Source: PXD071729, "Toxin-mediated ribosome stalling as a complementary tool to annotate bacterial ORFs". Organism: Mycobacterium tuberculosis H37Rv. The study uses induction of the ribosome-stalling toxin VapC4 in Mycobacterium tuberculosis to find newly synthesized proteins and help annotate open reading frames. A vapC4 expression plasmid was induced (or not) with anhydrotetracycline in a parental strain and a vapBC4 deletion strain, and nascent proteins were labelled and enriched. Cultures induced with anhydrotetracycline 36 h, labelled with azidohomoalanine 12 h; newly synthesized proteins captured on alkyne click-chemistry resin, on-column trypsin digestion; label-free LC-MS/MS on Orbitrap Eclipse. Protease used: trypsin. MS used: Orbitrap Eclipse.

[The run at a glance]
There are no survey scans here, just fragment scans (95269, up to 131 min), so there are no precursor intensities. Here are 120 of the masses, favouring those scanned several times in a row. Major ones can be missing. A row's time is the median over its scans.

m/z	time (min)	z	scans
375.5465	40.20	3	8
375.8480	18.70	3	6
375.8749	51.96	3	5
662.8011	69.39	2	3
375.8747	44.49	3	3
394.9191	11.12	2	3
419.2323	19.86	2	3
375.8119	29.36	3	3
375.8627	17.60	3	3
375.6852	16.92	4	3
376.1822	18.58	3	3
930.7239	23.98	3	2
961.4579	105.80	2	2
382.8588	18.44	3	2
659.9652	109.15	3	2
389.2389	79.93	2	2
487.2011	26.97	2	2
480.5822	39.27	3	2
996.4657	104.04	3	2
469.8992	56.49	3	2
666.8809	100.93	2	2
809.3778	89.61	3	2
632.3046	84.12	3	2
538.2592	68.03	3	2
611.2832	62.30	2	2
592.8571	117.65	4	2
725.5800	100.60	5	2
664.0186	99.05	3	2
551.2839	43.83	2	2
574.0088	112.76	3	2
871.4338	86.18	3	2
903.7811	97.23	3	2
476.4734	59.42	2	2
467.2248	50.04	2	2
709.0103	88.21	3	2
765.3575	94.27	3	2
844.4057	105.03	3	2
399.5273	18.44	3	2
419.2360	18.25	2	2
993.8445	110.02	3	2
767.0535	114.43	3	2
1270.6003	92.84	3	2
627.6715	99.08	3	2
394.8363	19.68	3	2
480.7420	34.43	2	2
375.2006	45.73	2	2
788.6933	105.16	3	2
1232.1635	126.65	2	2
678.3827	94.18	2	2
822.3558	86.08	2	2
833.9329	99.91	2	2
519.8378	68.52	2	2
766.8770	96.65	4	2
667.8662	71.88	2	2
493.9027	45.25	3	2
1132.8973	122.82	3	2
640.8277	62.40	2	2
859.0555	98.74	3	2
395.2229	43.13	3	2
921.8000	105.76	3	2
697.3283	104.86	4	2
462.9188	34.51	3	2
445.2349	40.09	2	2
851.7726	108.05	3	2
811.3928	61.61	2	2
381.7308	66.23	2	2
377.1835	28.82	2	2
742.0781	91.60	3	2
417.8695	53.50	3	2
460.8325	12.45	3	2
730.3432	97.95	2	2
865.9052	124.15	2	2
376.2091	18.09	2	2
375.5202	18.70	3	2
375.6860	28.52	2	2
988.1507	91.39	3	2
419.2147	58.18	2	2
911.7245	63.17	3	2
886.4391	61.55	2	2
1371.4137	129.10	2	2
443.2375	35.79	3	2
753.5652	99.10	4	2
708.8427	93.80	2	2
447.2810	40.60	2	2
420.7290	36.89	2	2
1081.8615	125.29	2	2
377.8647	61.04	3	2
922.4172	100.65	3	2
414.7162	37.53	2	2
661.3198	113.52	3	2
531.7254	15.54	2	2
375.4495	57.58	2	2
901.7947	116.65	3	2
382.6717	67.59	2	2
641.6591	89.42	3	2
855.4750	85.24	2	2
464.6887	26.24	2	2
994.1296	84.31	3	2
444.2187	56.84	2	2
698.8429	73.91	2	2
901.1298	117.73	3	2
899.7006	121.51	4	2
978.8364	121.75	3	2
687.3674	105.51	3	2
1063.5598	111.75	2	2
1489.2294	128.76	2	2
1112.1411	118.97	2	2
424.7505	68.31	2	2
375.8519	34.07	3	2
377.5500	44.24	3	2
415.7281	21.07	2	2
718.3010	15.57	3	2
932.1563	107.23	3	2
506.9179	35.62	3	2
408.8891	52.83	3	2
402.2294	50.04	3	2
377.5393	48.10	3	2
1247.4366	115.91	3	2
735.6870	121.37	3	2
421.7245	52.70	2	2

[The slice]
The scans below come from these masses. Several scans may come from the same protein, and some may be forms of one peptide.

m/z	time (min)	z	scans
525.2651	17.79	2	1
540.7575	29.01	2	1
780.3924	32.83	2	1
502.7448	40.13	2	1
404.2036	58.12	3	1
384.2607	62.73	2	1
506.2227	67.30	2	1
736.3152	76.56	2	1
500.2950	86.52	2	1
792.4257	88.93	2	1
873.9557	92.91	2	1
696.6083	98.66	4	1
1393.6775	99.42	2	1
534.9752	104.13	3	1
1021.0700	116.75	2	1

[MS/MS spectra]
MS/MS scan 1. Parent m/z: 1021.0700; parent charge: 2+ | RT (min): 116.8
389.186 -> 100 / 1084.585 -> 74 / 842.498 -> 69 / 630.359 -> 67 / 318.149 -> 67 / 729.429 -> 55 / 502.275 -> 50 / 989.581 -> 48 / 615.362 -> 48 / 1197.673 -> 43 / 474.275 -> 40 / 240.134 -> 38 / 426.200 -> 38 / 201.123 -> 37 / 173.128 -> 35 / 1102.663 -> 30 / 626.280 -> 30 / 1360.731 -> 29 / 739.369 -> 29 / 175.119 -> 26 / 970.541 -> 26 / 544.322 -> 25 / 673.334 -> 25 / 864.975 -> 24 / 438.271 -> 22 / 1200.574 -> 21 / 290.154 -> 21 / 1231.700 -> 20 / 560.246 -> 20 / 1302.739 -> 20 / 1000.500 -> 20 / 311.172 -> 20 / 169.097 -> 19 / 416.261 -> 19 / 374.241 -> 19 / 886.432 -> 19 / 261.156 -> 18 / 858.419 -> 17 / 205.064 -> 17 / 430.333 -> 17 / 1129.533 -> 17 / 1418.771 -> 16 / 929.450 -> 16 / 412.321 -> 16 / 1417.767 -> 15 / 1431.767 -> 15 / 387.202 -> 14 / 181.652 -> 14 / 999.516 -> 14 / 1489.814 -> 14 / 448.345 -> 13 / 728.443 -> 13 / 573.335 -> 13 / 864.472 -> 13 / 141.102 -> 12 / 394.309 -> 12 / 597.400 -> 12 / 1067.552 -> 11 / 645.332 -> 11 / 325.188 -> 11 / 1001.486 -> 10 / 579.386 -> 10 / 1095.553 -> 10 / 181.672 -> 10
What each peak is:
m/z 261.16: y3 +GGK
m/z 374.24: y4 +L
m/z 573.34: y6 +AQ
m/z 630.36: y7 +G
m/z 729.43: y8 +V
m/z 842.50: y9 +I
m/z 989.58: y10 +F
m/z 1102.66: y11 +L
m/z 1231.70: y12 +E
m/z 1302.74: y13 +A
m/z 1417.77: y14 +D
m/z 864.47: y18^2
m/z 201.12: b2 +SL
m/z 173.13: a2
m/z 240.13: int(PAA)
m/z 311.17: int(PAAA)
m/z 426.20: int(PAAAD)
m/z 864.98: y18^2 iso1
m/z 1418.77: y14 iso1
Candidate sequences:
  SLIPAAADAELFIVGAQLGGK - 99%

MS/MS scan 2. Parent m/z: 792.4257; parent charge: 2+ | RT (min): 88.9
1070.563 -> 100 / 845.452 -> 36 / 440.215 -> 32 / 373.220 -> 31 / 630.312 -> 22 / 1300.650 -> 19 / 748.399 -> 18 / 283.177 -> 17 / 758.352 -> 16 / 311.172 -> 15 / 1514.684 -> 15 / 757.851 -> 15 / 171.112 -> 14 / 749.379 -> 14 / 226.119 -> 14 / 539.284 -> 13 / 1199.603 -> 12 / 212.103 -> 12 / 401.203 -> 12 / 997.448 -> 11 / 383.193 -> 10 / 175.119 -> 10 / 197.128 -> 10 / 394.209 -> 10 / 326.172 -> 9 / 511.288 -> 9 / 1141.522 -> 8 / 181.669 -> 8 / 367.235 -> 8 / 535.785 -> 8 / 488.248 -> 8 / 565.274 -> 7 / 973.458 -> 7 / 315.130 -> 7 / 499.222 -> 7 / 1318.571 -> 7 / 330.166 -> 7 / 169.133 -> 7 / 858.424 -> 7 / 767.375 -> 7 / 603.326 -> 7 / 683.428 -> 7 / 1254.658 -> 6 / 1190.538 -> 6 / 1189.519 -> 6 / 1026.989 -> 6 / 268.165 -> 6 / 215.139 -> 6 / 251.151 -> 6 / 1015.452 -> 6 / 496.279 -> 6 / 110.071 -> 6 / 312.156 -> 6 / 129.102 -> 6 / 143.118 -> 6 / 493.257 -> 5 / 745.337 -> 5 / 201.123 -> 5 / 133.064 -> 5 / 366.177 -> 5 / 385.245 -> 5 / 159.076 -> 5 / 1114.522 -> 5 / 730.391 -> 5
What each peak is:
m/z 175.12: y1 +R
m/z 373.22: y3 +PT
m/z 488.25: y4 +D
m/z 748.40: y6 +LF
m/z 845.45: y7 +P
m/z 1070.56: y9 +PQ
m/z 535.79: y9^2
m/z 1199.60: y10 +E
m/z 1300.65: y11 +T
m/z 171.11: b2 +VA
m/z 385.25: b4 +IT
m/z 730.39: y6-H2O
m/z 367.24: b4-H2O
m/z 496.28: b5-H2O
m/z 143.12: a2
Candidate sequences:
  VAITEPQPLFDPTR - 99%

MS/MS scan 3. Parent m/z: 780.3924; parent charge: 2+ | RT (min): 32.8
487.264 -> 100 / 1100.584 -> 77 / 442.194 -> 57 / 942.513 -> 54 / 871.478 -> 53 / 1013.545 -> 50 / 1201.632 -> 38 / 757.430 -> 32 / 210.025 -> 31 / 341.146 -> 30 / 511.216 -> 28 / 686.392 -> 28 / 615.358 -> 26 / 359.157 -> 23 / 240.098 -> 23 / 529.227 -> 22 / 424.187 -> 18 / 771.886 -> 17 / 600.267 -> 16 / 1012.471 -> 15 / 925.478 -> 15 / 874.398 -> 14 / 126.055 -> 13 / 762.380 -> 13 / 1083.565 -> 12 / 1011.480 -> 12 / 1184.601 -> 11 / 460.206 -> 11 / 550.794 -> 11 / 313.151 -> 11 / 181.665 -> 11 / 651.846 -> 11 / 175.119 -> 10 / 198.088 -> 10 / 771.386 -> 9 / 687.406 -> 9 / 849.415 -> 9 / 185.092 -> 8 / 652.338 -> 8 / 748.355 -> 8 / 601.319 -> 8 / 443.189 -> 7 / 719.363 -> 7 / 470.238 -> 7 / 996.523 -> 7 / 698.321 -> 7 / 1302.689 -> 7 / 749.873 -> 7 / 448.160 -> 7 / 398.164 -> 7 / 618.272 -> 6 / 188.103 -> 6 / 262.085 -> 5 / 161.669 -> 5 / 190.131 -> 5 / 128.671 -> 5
What each peak is:
m/z 175.12: y1 +R
m/z 487.26: y5
m/z 615.36: y6 +K
m/z 686.39: y7 +A
m/z 757.43: y8 +A
m/z 871.48: y9 +N
m/z 942.51: y10 +A
m/z 1013.55: y11 +A
m/z 1100.58: y12 +S
m/z 550.79: y12^2
m/z 1201.63: y13 +T
m/z 601.32: y13^2
m/z 1302.69: y14 +T
m/z 651.85: y14^2
m/z 359.16: b3 +[+42.0106]-TNT
m/z 460.21: b4 +T
m/z 618.27: b6 +SA
m/z 874.40: b9 +ANA
m/z 470.24: y5-NH3
m/z 925.48: y10-NH3
m/z 996.52: y11-NH3
m/z 1083.57: y12-NH3
m/z 1184.60: y13-NH3
m/z 240.10: b2-H2O
m/z 341.15: b3-H2O
m/z 442.19: b4-H2O
m/z 529.23: b5-H2O
m/z 600.27: b6-H2O
m/z 771.39: precursor-H2O^2
m/z 771.89: precursor-NH3^2
m/z 185.09: int(PS)
m/z 313.15: int(PSGA)
Candidate sequences:
  [+42.0106]-TNTTSAANAAKPSGAR - 99%

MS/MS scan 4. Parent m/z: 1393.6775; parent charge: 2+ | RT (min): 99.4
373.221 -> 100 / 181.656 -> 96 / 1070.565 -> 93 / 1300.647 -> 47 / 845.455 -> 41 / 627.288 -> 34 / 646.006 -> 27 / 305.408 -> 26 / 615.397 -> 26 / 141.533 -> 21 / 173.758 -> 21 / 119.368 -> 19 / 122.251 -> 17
Against scan 2, the neutral mass is about 1202.50 Da heavier. Recurring here: scan 2's y3, y7, y9 and y11.
What each peak is:
m/z 373.22: y3 +PTR
m/z 845.46: y7
m/z 1070.57: y9 +PQ
m/z 1300.65: y11 +TE
m/z 627.29: int(PQAC[+57.0215]VA)
Candidate sequences:
  EFAGENVPQAC[+57.0215]VAITEPQPLFDPTR - 60%

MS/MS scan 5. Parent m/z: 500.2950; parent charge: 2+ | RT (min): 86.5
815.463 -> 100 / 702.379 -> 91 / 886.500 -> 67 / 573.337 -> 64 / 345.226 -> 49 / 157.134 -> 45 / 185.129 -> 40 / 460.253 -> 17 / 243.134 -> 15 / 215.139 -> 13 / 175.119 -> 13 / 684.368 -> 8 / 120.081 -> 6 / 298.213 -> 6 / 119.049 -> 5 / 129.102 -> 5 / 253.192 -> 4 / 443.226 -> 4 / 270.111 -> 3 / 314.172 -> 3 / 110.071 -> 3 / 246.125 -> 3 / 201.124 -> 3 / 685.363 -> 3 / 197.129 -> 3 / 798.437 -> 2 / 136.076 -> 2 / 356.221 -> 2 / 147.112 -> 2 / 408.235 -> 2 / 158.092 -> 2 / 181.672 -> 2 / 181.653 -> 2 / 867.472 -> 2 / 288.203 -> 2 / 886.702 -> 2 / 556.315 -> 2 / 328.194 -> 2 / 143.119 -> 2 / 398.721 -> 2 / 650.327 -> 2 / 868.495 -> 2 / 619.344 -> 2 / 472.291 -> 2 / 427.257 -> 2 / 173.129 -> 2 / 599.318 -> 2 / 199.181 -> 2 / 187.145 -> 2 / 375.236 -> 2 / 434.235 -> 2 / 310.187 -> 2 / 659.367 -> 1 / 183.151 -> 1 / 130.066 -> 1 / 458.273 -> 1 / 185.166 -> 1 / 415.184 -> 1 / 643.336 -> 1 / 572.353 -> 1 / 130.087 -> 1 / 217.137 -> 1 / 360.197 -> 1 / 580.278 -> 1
What each peak is:
m/z 175.12: y1 +R
m/z 288.20: y2 +L
m/z 345.23: y3 +G
m/z 460.25: y4 +D
m/z 573.34: y5 +L
m/z 702.38: y6 +E
m/z 815.46: y7 +I
m/z 408.24: y7^2
m/z 886.50: y8 +A
m/z 185.13: b2 +IA
m/z 298.21: b3 +I
m/z 427.26: b4 +E
m/z 158.09: y1-NH3
m/z 328.19: y3-NH3
m/z 443.23: y4-NH3
m/z 556.32: y5-NH3
m/z 684.37: y6-H2O
m/z 798.44: y7-NH3
m/z 868.50: y8-H2O
m/z 157.13: a2
m/z 215.14: int(IE-CO)
m/z 243.13: int(IE)
m/z 314.17: int(AIE)
m/z 356.22: int(IEL)
m/z 415.18: int(ELDG)
Candidate sequences:
  IAIELDGLR - 99%

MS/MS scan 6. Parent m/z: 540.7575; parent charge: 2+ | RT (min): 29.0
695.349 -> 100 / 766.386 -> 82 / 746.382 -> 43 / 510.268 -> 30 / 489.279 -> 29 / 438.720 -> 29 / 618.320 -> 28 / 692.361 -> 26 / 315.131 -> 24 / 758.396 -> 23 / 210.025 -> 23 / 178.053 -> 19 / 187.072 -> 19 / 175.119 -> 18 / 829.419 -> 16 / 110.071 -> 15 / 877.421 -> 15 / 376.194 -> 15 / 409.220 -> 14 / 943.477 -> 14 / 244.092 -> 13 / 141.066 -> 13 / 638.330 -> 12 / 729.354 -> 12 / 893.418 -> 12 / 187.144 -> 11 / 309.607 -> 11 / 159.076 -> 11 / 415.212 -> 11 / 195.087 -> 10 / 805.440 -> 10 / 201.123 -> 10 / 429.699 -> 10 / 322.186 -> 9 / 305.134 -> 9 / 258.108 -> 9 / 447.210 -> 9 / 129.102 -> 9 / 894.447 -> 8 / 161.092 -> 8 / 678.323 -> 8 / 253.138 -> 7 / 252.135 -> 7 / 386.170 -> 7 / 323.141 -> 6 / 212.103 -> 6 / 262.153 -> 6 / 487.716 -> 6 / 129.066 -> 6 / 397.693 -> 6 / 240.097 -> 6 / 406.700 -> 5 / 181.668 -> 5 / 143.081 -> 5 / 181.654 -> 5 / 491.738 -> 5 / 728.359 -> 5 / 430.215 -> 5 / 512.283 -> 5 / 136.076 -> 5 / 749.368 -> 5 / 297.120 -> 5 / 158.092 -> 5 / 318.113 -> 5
What each peak is:
m/z 175.12: y1 +R
m/z 322.19: y2 +F
m/z 409.22: y3 +S
m/z 510.27: y4 +T
m/z 638.33: y5 +Q
m/z 695.35: y6 +G
m/z 766.39: y7 +A
m/z 894.45: y8 +Q
m/z 187.07: b2 +AD
m/z 315.13: b3 +Q
m/z 386.17: b4 +A
m/z 158.09: y1-NH3
m/z 678.32: y6-NH3
m/z 877.42: y8-NH3
m/z 438.72: y8-H2O^2
m/z 297.12: b3-H2O
m/z 159.08: a2
m/z 129.07: int(AG)
m/z 244.09: int(DQ)
Candidate sequences:
  ADQAGQTSFR - 99%
Likely co-fragmented peptide: STM[+15.9949]QELNSR [z=2] - y2 262.15, y3 376.19, y4 489.28, y5 618.32, y6 746.38, y7 893.42

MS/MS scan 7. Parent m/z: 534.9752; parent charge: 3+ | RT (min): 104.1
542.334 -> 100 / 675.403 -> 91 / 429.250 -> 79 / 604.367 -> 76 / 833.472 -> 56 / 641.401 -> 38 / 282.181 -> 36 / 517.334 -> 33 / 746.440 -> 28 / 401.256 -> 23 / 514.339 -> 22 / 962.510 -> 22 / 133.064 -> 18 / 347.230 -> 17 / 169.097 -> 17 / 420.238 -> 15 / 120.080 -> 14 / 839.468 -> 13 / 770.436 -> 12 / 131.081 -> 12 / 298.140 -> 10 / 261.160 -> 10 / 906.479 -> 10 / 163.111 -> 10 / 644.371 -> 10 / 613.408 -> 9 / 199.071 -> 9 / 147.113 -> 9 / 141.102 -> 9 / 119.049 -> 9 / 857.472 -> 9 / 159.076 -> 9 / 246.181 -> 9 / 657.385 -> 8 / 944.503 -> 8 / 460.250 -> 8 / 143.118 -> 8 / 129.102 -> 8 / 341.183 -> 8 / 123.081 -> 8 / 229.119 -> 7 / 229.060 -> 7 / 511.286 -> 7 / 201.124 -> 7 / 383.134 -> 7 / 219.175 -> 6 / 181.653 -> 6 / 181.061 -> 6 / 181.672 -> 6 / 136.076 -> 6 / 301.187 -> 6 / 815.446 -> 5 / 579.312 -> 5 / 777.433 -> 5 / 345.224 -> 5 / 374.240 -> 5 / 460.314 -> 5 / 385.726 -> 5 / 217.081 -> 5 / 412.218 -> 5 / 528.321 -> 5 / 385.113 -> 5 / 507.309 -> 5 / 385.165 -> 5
What each peak is:
m/z 147.11: y1 +K
m/z 246.18: y2 +V
m/z 347.23: y3 +T
m/z 460.31: y4 +L
m/z 517.33: y5 +G
m/z 604.37: y6 +S
m/z 675.40: y7 +A
m/z 746.44: y8 +A
m/z 833.47: y9 +S
m/z 962.51: y10 +E
m/z 169.10: b2 +PA
m/z 282.18: b3 +L
m/z 429.25: b4 +F
m/z 542.33: b5 +I
m/z 641.40: b6 +V
m/z 857.47: b8 +ES
m/z 129.10: y1-H2O
m/z 944.50: y10-H2O
m/z 839.47: b8-H2O
m/z 141.10: a2
m/z 401.26: a4
m/z 514.34: a5
m/z 613.41: a6
m/z 131.08: int(SA-CO)
m/z 159.08: int(SA)
m/z 199.07: int(ES-H2O)
m/z 201.12: int(TV)
m/z 217.08: int(ES)
m/z 229.12: int(VE)
m/z 261.16: int(LF)
m/z 120.08: F immonium
Candidate sequences:
  PALFIVESAASGLTVK - 99%

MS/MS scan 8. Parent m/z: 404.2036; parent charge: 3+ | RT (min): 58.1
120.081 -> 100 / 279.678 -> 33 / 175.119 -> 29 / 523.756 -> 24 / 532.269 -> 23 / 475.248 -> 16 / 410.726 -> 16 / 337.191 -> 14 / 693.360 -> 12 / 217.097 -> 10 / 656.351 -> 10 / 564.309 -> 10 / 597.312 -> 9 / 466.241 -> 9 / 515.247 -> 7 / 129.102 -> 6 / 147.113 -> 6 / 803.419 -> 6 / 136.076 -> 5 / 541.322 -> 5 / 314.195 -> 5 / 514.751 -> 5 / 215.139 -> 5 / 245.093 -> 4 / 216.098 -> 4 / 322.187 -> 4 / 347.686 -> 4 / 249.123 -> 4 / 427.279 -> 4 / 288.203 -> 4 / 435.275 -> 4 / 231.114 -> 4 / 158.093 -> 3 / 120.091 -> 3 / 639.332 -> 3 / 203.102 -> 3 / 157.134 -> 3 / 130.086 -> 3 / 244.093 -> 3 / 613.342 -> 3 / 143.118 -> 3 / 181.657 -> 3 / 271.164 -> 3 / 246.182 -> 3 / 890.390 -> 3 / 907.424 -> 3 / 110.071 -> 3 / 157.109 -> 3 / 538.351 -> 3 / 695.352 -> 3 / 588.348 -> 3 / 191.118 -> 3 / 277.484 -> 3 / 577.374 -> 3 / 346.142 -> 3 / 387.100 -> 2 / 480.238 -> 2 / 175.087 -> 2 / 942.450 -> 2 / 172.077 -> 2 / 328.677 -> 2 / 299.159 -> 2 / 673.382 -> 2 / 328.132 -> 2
What each peak is:
m/z 175.12: y1 +R
m/z 279.68: y4^2 +NLR
m/z 673.38: y5 +D
m/z 337.19: y5^2
m/z 410.73: y6^2 +F
m/z 475.25: y7^2 +E
m/z 532.27: y8^2 +N
m/z 157.11: y1-H2O
m/z 158.09: y1-NH3
m/z 314.20: y2-NH3
m/z 427.28: y3-NH3
m/z 541.32: y4-NH3
m/z 271.16: y4-NH3^2
m/z 656.35: y5-NH3
m/z 328.68: y5-NH3^2
m/z 803.42: y6-NH3
m/z 466.24: y7-H2O^2
m/z 523.76: y8-NH3^2
m/z 245.09: b2-NH3
m/z 216.10: int(NE-CO)
m/z 244.09: int(NE)
m/z 120.08: F immonium
Candidate sequences:
  FNEFDNLRR - 99%

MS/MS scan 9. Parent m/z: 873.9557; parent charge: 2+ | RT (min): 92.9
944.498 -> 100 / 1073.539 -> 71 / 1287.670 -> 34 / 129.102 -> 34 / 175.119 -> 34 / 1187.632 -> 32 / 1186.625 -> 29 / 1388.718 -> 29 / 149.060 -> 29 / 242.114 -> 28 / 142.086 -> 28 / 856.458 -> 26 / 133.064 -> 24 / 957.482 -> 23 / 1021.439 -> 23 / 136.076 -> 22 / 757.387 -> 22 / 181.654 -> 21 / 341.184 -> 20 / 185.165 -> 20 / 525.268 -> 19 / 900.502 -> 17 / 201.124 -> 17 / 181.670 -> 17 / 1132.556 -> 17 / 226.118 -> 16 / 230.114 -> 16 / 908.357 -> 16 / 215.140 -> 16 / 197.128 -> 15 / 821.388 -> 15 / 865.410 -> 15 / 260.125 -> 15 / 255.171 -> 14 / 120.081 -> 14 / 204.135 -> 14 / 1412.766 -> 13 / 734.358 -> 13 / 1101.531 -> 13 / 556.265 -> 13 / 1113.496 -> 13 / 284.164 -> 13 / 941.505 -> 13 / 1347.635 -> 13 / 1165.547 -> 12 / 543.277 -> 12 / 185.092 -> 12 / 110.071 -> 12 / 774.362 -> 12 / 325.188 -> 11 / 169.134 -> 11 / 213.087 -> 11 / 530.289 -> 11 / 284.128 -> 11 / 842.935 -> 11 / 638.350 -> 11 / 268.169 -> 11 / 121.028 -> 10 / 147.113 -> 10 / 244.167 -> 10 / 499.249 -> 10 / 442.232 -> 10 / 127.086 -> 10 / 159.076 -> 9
What each peak is:
m/z 175.12: y1 +R
m/z 734.36: y7
m/z 944.50: y9 +PL
m/z 1073.54: y10 +E
m/z 1186.63: y11 +I
m/z 1287.67: y12 +T
m/z 1388.72: y13 +T
m/z 159.08: b2 +SA
m/z 260.13: b3 +T
m/z 242.11: b3-H2O
m/z 341.18: b4-H2O
m/z 442.23: b5-H2O
m/z 543.28: b6-H2O
m/z 1187.63: y11 iso1
Candidate sequences:
  SATVTTIEPLTGWTGGR - 99%

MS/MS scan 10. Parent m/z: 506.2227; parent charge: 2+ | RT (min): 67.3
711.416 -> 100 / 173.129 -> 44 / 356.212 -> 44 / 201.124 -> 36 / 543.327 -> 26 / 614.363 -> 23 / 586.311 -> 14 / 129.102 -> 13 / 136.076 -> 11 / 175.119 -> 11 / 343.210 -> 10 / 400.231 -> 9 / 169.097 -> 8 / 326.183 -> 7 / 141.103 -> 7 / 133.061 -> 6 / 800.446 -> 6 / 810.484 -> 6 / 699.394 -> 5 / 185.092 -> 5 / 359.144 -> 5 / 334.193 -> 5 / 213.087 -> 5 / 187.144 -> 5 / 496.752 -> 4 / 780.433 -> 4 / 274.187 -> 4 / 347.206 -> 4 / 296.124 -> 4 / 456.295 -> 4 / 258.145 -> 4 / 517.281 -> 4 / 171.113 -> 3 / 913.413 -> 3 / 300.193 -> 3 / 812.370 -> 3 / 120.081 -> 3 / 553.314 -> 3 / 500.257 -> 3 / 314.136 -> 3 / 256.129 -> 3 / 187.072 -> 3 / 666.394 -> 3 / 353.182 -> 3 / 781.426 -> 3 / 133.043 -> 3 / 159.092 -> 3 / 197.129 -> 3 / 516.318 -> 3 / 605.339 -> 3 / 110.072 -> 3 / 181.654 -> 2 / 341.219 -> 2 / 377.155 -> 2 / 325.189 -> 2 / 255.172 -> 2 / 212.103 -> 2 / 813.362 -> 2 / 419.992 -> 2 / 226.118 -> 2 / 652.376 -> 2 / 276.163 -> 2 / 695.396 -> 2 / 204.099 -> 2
What each peak is:
m/z 133.06: y1 +N
m/z 204.10: y2 +A
m/z 517.28: b5
m/z 187.07: y2-NH3
m/z 353.18: b4-NH3
m/z 500.26: b5-NH3
m/z 120.08: F immonium
m/z 133.04: C(cam) immonium
Candidate sequences:
  QAVAFMC[+57.0215]AN - 30%

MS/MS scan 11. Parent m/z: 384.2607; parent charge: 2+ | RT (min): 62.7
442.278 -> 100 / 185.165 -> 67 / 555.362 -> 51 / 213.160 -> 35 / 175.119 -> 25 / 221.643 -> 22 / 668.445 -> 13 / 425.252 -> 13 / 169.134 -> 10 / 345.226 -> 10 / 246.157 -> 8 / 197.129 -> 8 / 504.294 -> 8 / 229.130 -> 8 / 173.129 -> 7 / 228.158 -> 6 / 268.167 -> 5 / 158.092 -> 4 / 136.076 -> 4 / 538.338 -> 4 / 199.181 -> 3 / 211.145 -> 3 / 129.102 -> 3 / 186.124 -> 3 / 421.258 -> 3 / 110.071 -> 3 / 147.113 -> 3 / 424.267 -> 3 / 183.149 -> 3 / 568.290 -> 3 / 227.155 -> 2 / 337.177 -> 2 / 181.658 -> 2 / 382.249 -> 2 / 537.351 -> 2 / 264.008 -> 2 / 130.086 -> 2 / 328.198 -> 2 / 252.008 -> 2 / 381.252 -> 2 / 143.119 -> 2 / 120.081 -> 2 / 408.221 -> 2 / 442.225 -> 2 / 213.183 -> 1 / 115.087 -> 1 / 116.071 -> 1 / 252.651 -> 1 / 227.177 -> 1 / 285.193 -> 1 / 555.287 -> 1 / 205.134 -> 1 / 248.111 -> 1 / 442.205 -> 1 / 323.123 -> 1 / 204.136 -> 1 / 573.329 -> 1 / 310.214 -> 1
What each peak is:
m/z 175.12: y1 +R
m/z 246.16: y2 +A
m/z 345.23: y3 +V
m/z 442.28: y4 +P
m/z 221.64: y4^2
m/z 555.36: y5 +L
m/z 668.45: y6 +L
m/z 213.16: b2 +VL
m/z 158.09: y1-NH3
m/z 229.13: y2-NH3
m/z 328.20: y3-NH3
m/z 424.27: y4-H2O
m/z 425.25: y4-NH3
m/z 538.34: y5-NH3
m/z 185.17: a2
m/z 169.13: int(PV-CO)
m/z 183.15: int(LP-CO)
m/z 197.13: int(PV)
m/z 199.18: int(LL-CO)
m/z 211.15: int(LP)
m/z 227.18: int(LL)
m/z 268.17: int(PVA)
m/z 310.21: int(LPV)
m/z 381.25: int(LPVA)
Candidate sequences:
  VLLPVAR - 99%

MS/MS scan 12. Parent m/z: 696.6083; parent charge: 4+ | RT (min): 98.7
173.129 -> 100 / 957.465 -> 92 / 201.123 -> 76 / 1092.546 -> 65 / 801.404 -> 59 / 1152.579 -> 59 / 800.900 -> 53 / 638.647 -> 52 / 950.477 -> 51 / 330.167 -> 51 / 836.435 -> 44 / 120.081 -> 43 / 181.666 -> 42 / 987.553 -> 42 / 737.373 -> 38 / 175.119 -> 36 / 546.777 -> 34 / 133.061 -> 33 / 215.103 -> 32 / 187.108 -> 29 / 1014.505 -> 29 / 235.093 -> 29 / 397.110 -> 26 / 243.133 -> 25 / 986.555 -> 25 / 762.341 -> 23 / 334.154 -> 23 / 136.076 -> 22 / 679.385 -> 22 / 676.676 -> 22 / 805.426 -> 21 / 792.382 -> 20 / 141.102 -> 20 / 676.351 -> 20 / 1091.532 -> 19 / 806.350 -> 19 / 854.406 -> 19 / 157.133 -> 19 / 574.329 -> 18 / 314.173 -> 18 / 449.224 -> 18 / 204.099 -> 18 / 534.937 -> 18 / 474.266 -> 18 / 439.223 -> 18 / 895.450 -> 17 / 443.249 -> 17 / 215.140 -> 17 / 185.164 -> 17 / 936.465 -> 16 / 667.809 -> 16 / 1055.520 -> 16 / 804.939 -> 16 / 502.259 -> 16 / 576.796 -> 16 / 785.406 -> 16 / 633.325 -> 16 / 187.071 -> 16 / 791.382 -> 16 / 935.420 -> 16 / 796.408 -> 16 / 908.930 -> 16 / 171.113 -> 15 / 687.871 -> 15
What each peak is:
m/z 175.12: y1 +R
m/z 502.26: y4 +TPE
m/z 1055.52: y9
m/z 1152.58: y10 +P
m/z 576.80: y10^2
m/z 800.90: y14^2
m/z 908.93: y16^2 +SE
m/z 957.47: y17^2 +P
m/z 638.65: y17^3
m/z 676.35: y18^3 +L
m/z 201.12: b2 +TV
m/z 330.17: b3 +E
m/z 443.25: b4 +L
m/z 805.43: y7-H2O
m/z 792.38: y14-NH3^2
m/z 173.13: a2
m/z 314.17: int(VDV)
m/z 801.40: y14^2 iso1
Candidate sequences:
  TVELVDVLPSEPHDVPMTHALTPER picked at isotope +1 - 90%

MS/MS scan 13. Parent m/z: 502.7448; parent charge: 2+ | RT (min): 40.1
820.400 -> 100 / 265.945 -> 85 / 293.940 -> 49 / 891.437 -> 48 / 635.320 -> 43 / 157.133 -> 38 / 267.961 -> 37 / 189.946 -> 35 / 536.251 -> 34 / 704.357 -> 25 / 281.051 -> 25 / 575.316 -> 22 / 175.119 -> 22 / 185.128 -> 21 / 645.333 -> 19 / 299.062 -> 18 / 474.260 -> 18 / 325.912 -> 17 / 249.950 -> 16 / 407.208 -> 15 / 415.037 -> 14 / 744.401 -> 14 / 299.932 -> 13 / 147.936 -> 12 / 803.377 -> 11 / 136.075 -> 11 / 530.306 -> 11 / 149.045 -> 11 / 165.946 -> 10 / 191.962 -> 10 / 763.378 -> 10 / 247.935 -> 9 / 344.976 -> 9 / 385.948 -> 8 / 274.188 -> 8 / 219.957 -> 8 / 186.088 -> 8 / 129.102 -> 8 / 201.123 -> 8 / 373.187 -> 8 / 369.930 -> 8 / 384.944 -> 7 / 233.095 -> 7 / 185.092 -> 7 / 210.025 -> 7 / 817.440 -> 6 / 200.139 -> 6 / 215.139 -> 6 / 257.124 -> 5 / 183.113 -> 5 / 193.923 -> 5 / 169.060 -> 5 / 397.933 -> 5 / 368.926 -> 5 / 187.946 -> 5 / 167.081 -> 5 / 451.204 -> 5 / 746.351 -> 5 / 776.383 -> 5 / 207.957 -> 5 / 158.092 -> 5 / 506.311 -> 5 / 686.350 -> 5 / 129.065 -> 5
What each peak is:
m/z 175.12: y1 +R
m/z 530.31: y4 +QIN
m/z 645.33: y5 +D
m/z 744.40: y6 +V
m/z 158.09: y1-NH3
m/z 233.10: a2
Candidate sequences:
  EMVDQINR - 90%
Likely co-fragmented peptide: LAGQVETMR [z=2] - b2 185.13, y3 407.21, y4 536.25, y5 635.32, y6 763.38, y7 820.40, y8 891.44

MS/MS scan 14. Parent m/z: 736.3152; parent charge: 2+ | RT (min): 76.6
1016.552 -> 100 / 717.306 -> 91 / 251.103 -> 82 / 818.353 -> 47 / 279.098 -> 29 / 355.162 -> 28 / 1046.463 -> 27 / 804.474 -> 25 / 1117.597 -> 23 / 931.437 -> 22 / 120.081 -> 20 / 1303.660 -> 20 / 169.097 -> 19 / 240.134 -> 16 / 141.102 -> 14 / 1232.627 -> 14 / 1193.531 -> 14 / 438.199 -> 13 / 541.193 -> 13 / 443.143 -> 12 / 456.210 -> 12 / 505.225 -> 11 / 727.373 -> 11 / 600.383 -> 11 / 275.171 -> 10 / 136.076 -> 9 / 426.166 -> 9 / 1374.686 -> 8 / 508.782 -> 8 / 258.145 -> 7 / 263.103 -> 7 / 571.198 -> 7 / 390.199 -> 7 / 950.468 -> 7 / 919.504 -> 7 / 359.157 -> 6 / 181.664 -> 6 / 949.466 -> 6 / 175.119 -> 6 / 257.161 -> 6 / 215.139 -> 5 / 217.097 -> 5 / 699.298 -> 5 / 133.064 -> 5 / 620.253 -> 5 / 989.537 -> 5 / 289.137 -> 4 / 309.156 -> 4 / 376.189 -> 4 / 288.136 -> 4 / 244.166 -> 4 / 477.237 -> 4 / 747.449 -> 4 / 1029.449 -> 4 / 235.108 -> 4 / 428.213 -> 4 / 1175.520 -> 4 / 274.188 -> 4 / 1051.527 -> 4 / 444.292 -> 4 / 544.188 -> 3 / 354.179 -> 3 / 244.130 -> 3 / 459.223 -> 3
What each peak is:
m/z 275.17: y2 +QK
m/z 390.20: y3 +D
m/z 505.23: y4 +D
m/z 620.25: y5 +D
m/z 717.31: y6 +P
m/z 359.16: y6^2
m/z 818.35: y7 +T
m/z 931.44: y8 +L
m/z 1046.46: y9 +D
m/z 1193.53: y10 +F
m/z 279.10: b2 +DY
m/z 426.17: b3 +F
m/z 541.19: b4 +D
m/z 257.16: y2-H2O
m/z 258.15: y2-NH3
m/z 699.30: y6-H2O
m/z 1175.52: y10-H2O
m/z 251.10: a2
m/z 215.14: int(LT)
m/z 235.11: int(FD-CO)
m/z 263.10: int(FD)
m/z 376.19: int(FDL)
m/z 443.14: int(PDDD)
m/z 477.24: int(FDLT)
m/z 571.20: int(PDDDQ)
m/z 120.08: F immonium
m/z 136.08: Y immonium
Candidate sequences:
  DYFDLTPDDDQK - 99%

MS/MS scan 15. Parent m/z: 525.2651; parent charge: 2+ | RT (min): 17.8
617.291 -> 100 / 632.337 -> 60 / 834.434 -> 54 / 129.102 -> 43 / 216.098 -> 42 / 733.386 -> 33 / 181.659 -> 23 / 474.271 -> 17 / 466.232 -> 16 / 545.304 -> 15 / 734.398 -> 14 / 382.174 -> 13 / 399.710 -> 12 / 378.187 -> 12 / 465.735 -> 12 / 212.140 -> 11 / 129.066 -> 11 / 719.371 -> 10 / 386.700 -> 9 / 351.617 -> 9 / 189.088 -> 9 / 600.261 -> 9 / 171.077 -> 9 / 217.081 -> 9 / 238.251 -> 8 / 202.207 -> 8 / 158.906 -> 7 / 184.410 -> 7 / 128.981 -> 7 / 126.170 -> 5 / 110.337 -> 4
What each peak is:
m/z 474.27: y5
m/z 545.30: y6 +A
m/z 632.34: y7 +S
m/z 733.39: y8 +T
m/z 834.43: y9 +T
m/z 216.10: b2 +TN
m/z 129.10: y1-H2O
m/z 465.74: y10-H2O^2
m/z 466.23: y10-NH3^2
m/z 171.08: int(TS-H2O)
m/z 189.09: int(TS)
Candidate sequences:
  TNTTSAANAAK - 99%

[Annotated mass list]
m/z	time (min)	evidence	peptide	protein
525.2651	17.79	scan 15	TNTTSAANAAK	fadE24
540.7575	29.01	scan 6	ADQAGQTSFR	Rv2012
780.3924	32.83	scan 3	[+42.0106]-TNTTSAANAAKPSGAR	fadE24
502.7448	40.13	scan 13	EMVDQINR	Rv0998
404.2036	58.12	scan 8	FNEFDNLRR	prcA
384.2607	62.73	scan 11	VLLPVAR	5-formyltetrahydrofolate cyclo-ligase (O05575)
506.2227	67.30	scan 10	QAVAFMC[+57.0215]AN (only a guess)	fadE24, if the peptide is right
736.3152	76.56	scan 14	DYFDLTPDDDQK	fadE24
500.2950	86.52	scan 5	IAIELDGLR	fadE24
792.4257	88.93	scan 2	VAITEPQPLFDPTR	fadE24
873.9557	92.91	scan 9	SATVTTIEPLTGWTGGR	Rv0998
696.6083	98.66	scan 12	TVELVDVLPSEPHDVPMTHALTPER picked at isotope +1	5-formyltetrahydrofolate cyclo-ligase (O05575)
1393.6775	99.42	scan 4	EFAGENVPQAC[+57.0215]VAITEPQPLFDPTR (uncertain)	fadE24, if the peptide is right
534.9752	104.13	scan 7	PALFIVESAASGLTVK	fadE24
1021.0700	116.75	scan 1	SLIPAAADAELFIVGAQLGGK	fadE24

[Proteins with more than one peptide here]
- Scans 1, 2, 3, 5, 7, 14 and 15: 7 peptides of Probable acyl-CoA dehydrogenase FadE24 (fadE24, P95187). These scans cover residues 2-17, 103-114, 229-242, 261-297 and 388-396 of its 468 residues. Scans 4 and 10 may belong here too.
- Scans 9 and 13: 2 peptides of Acetyltransferase Pat (Rv0998, O05581). These scans cover residues 99-115 and 316-323 of its 333 residues.
- Scans 11 and 12: 2 peptides of 5-formyltetrahydrofolate cyclo-ligase (Rv0992c, O05575). These scans cover residues 72-78 and 164-188 of its 197 residues.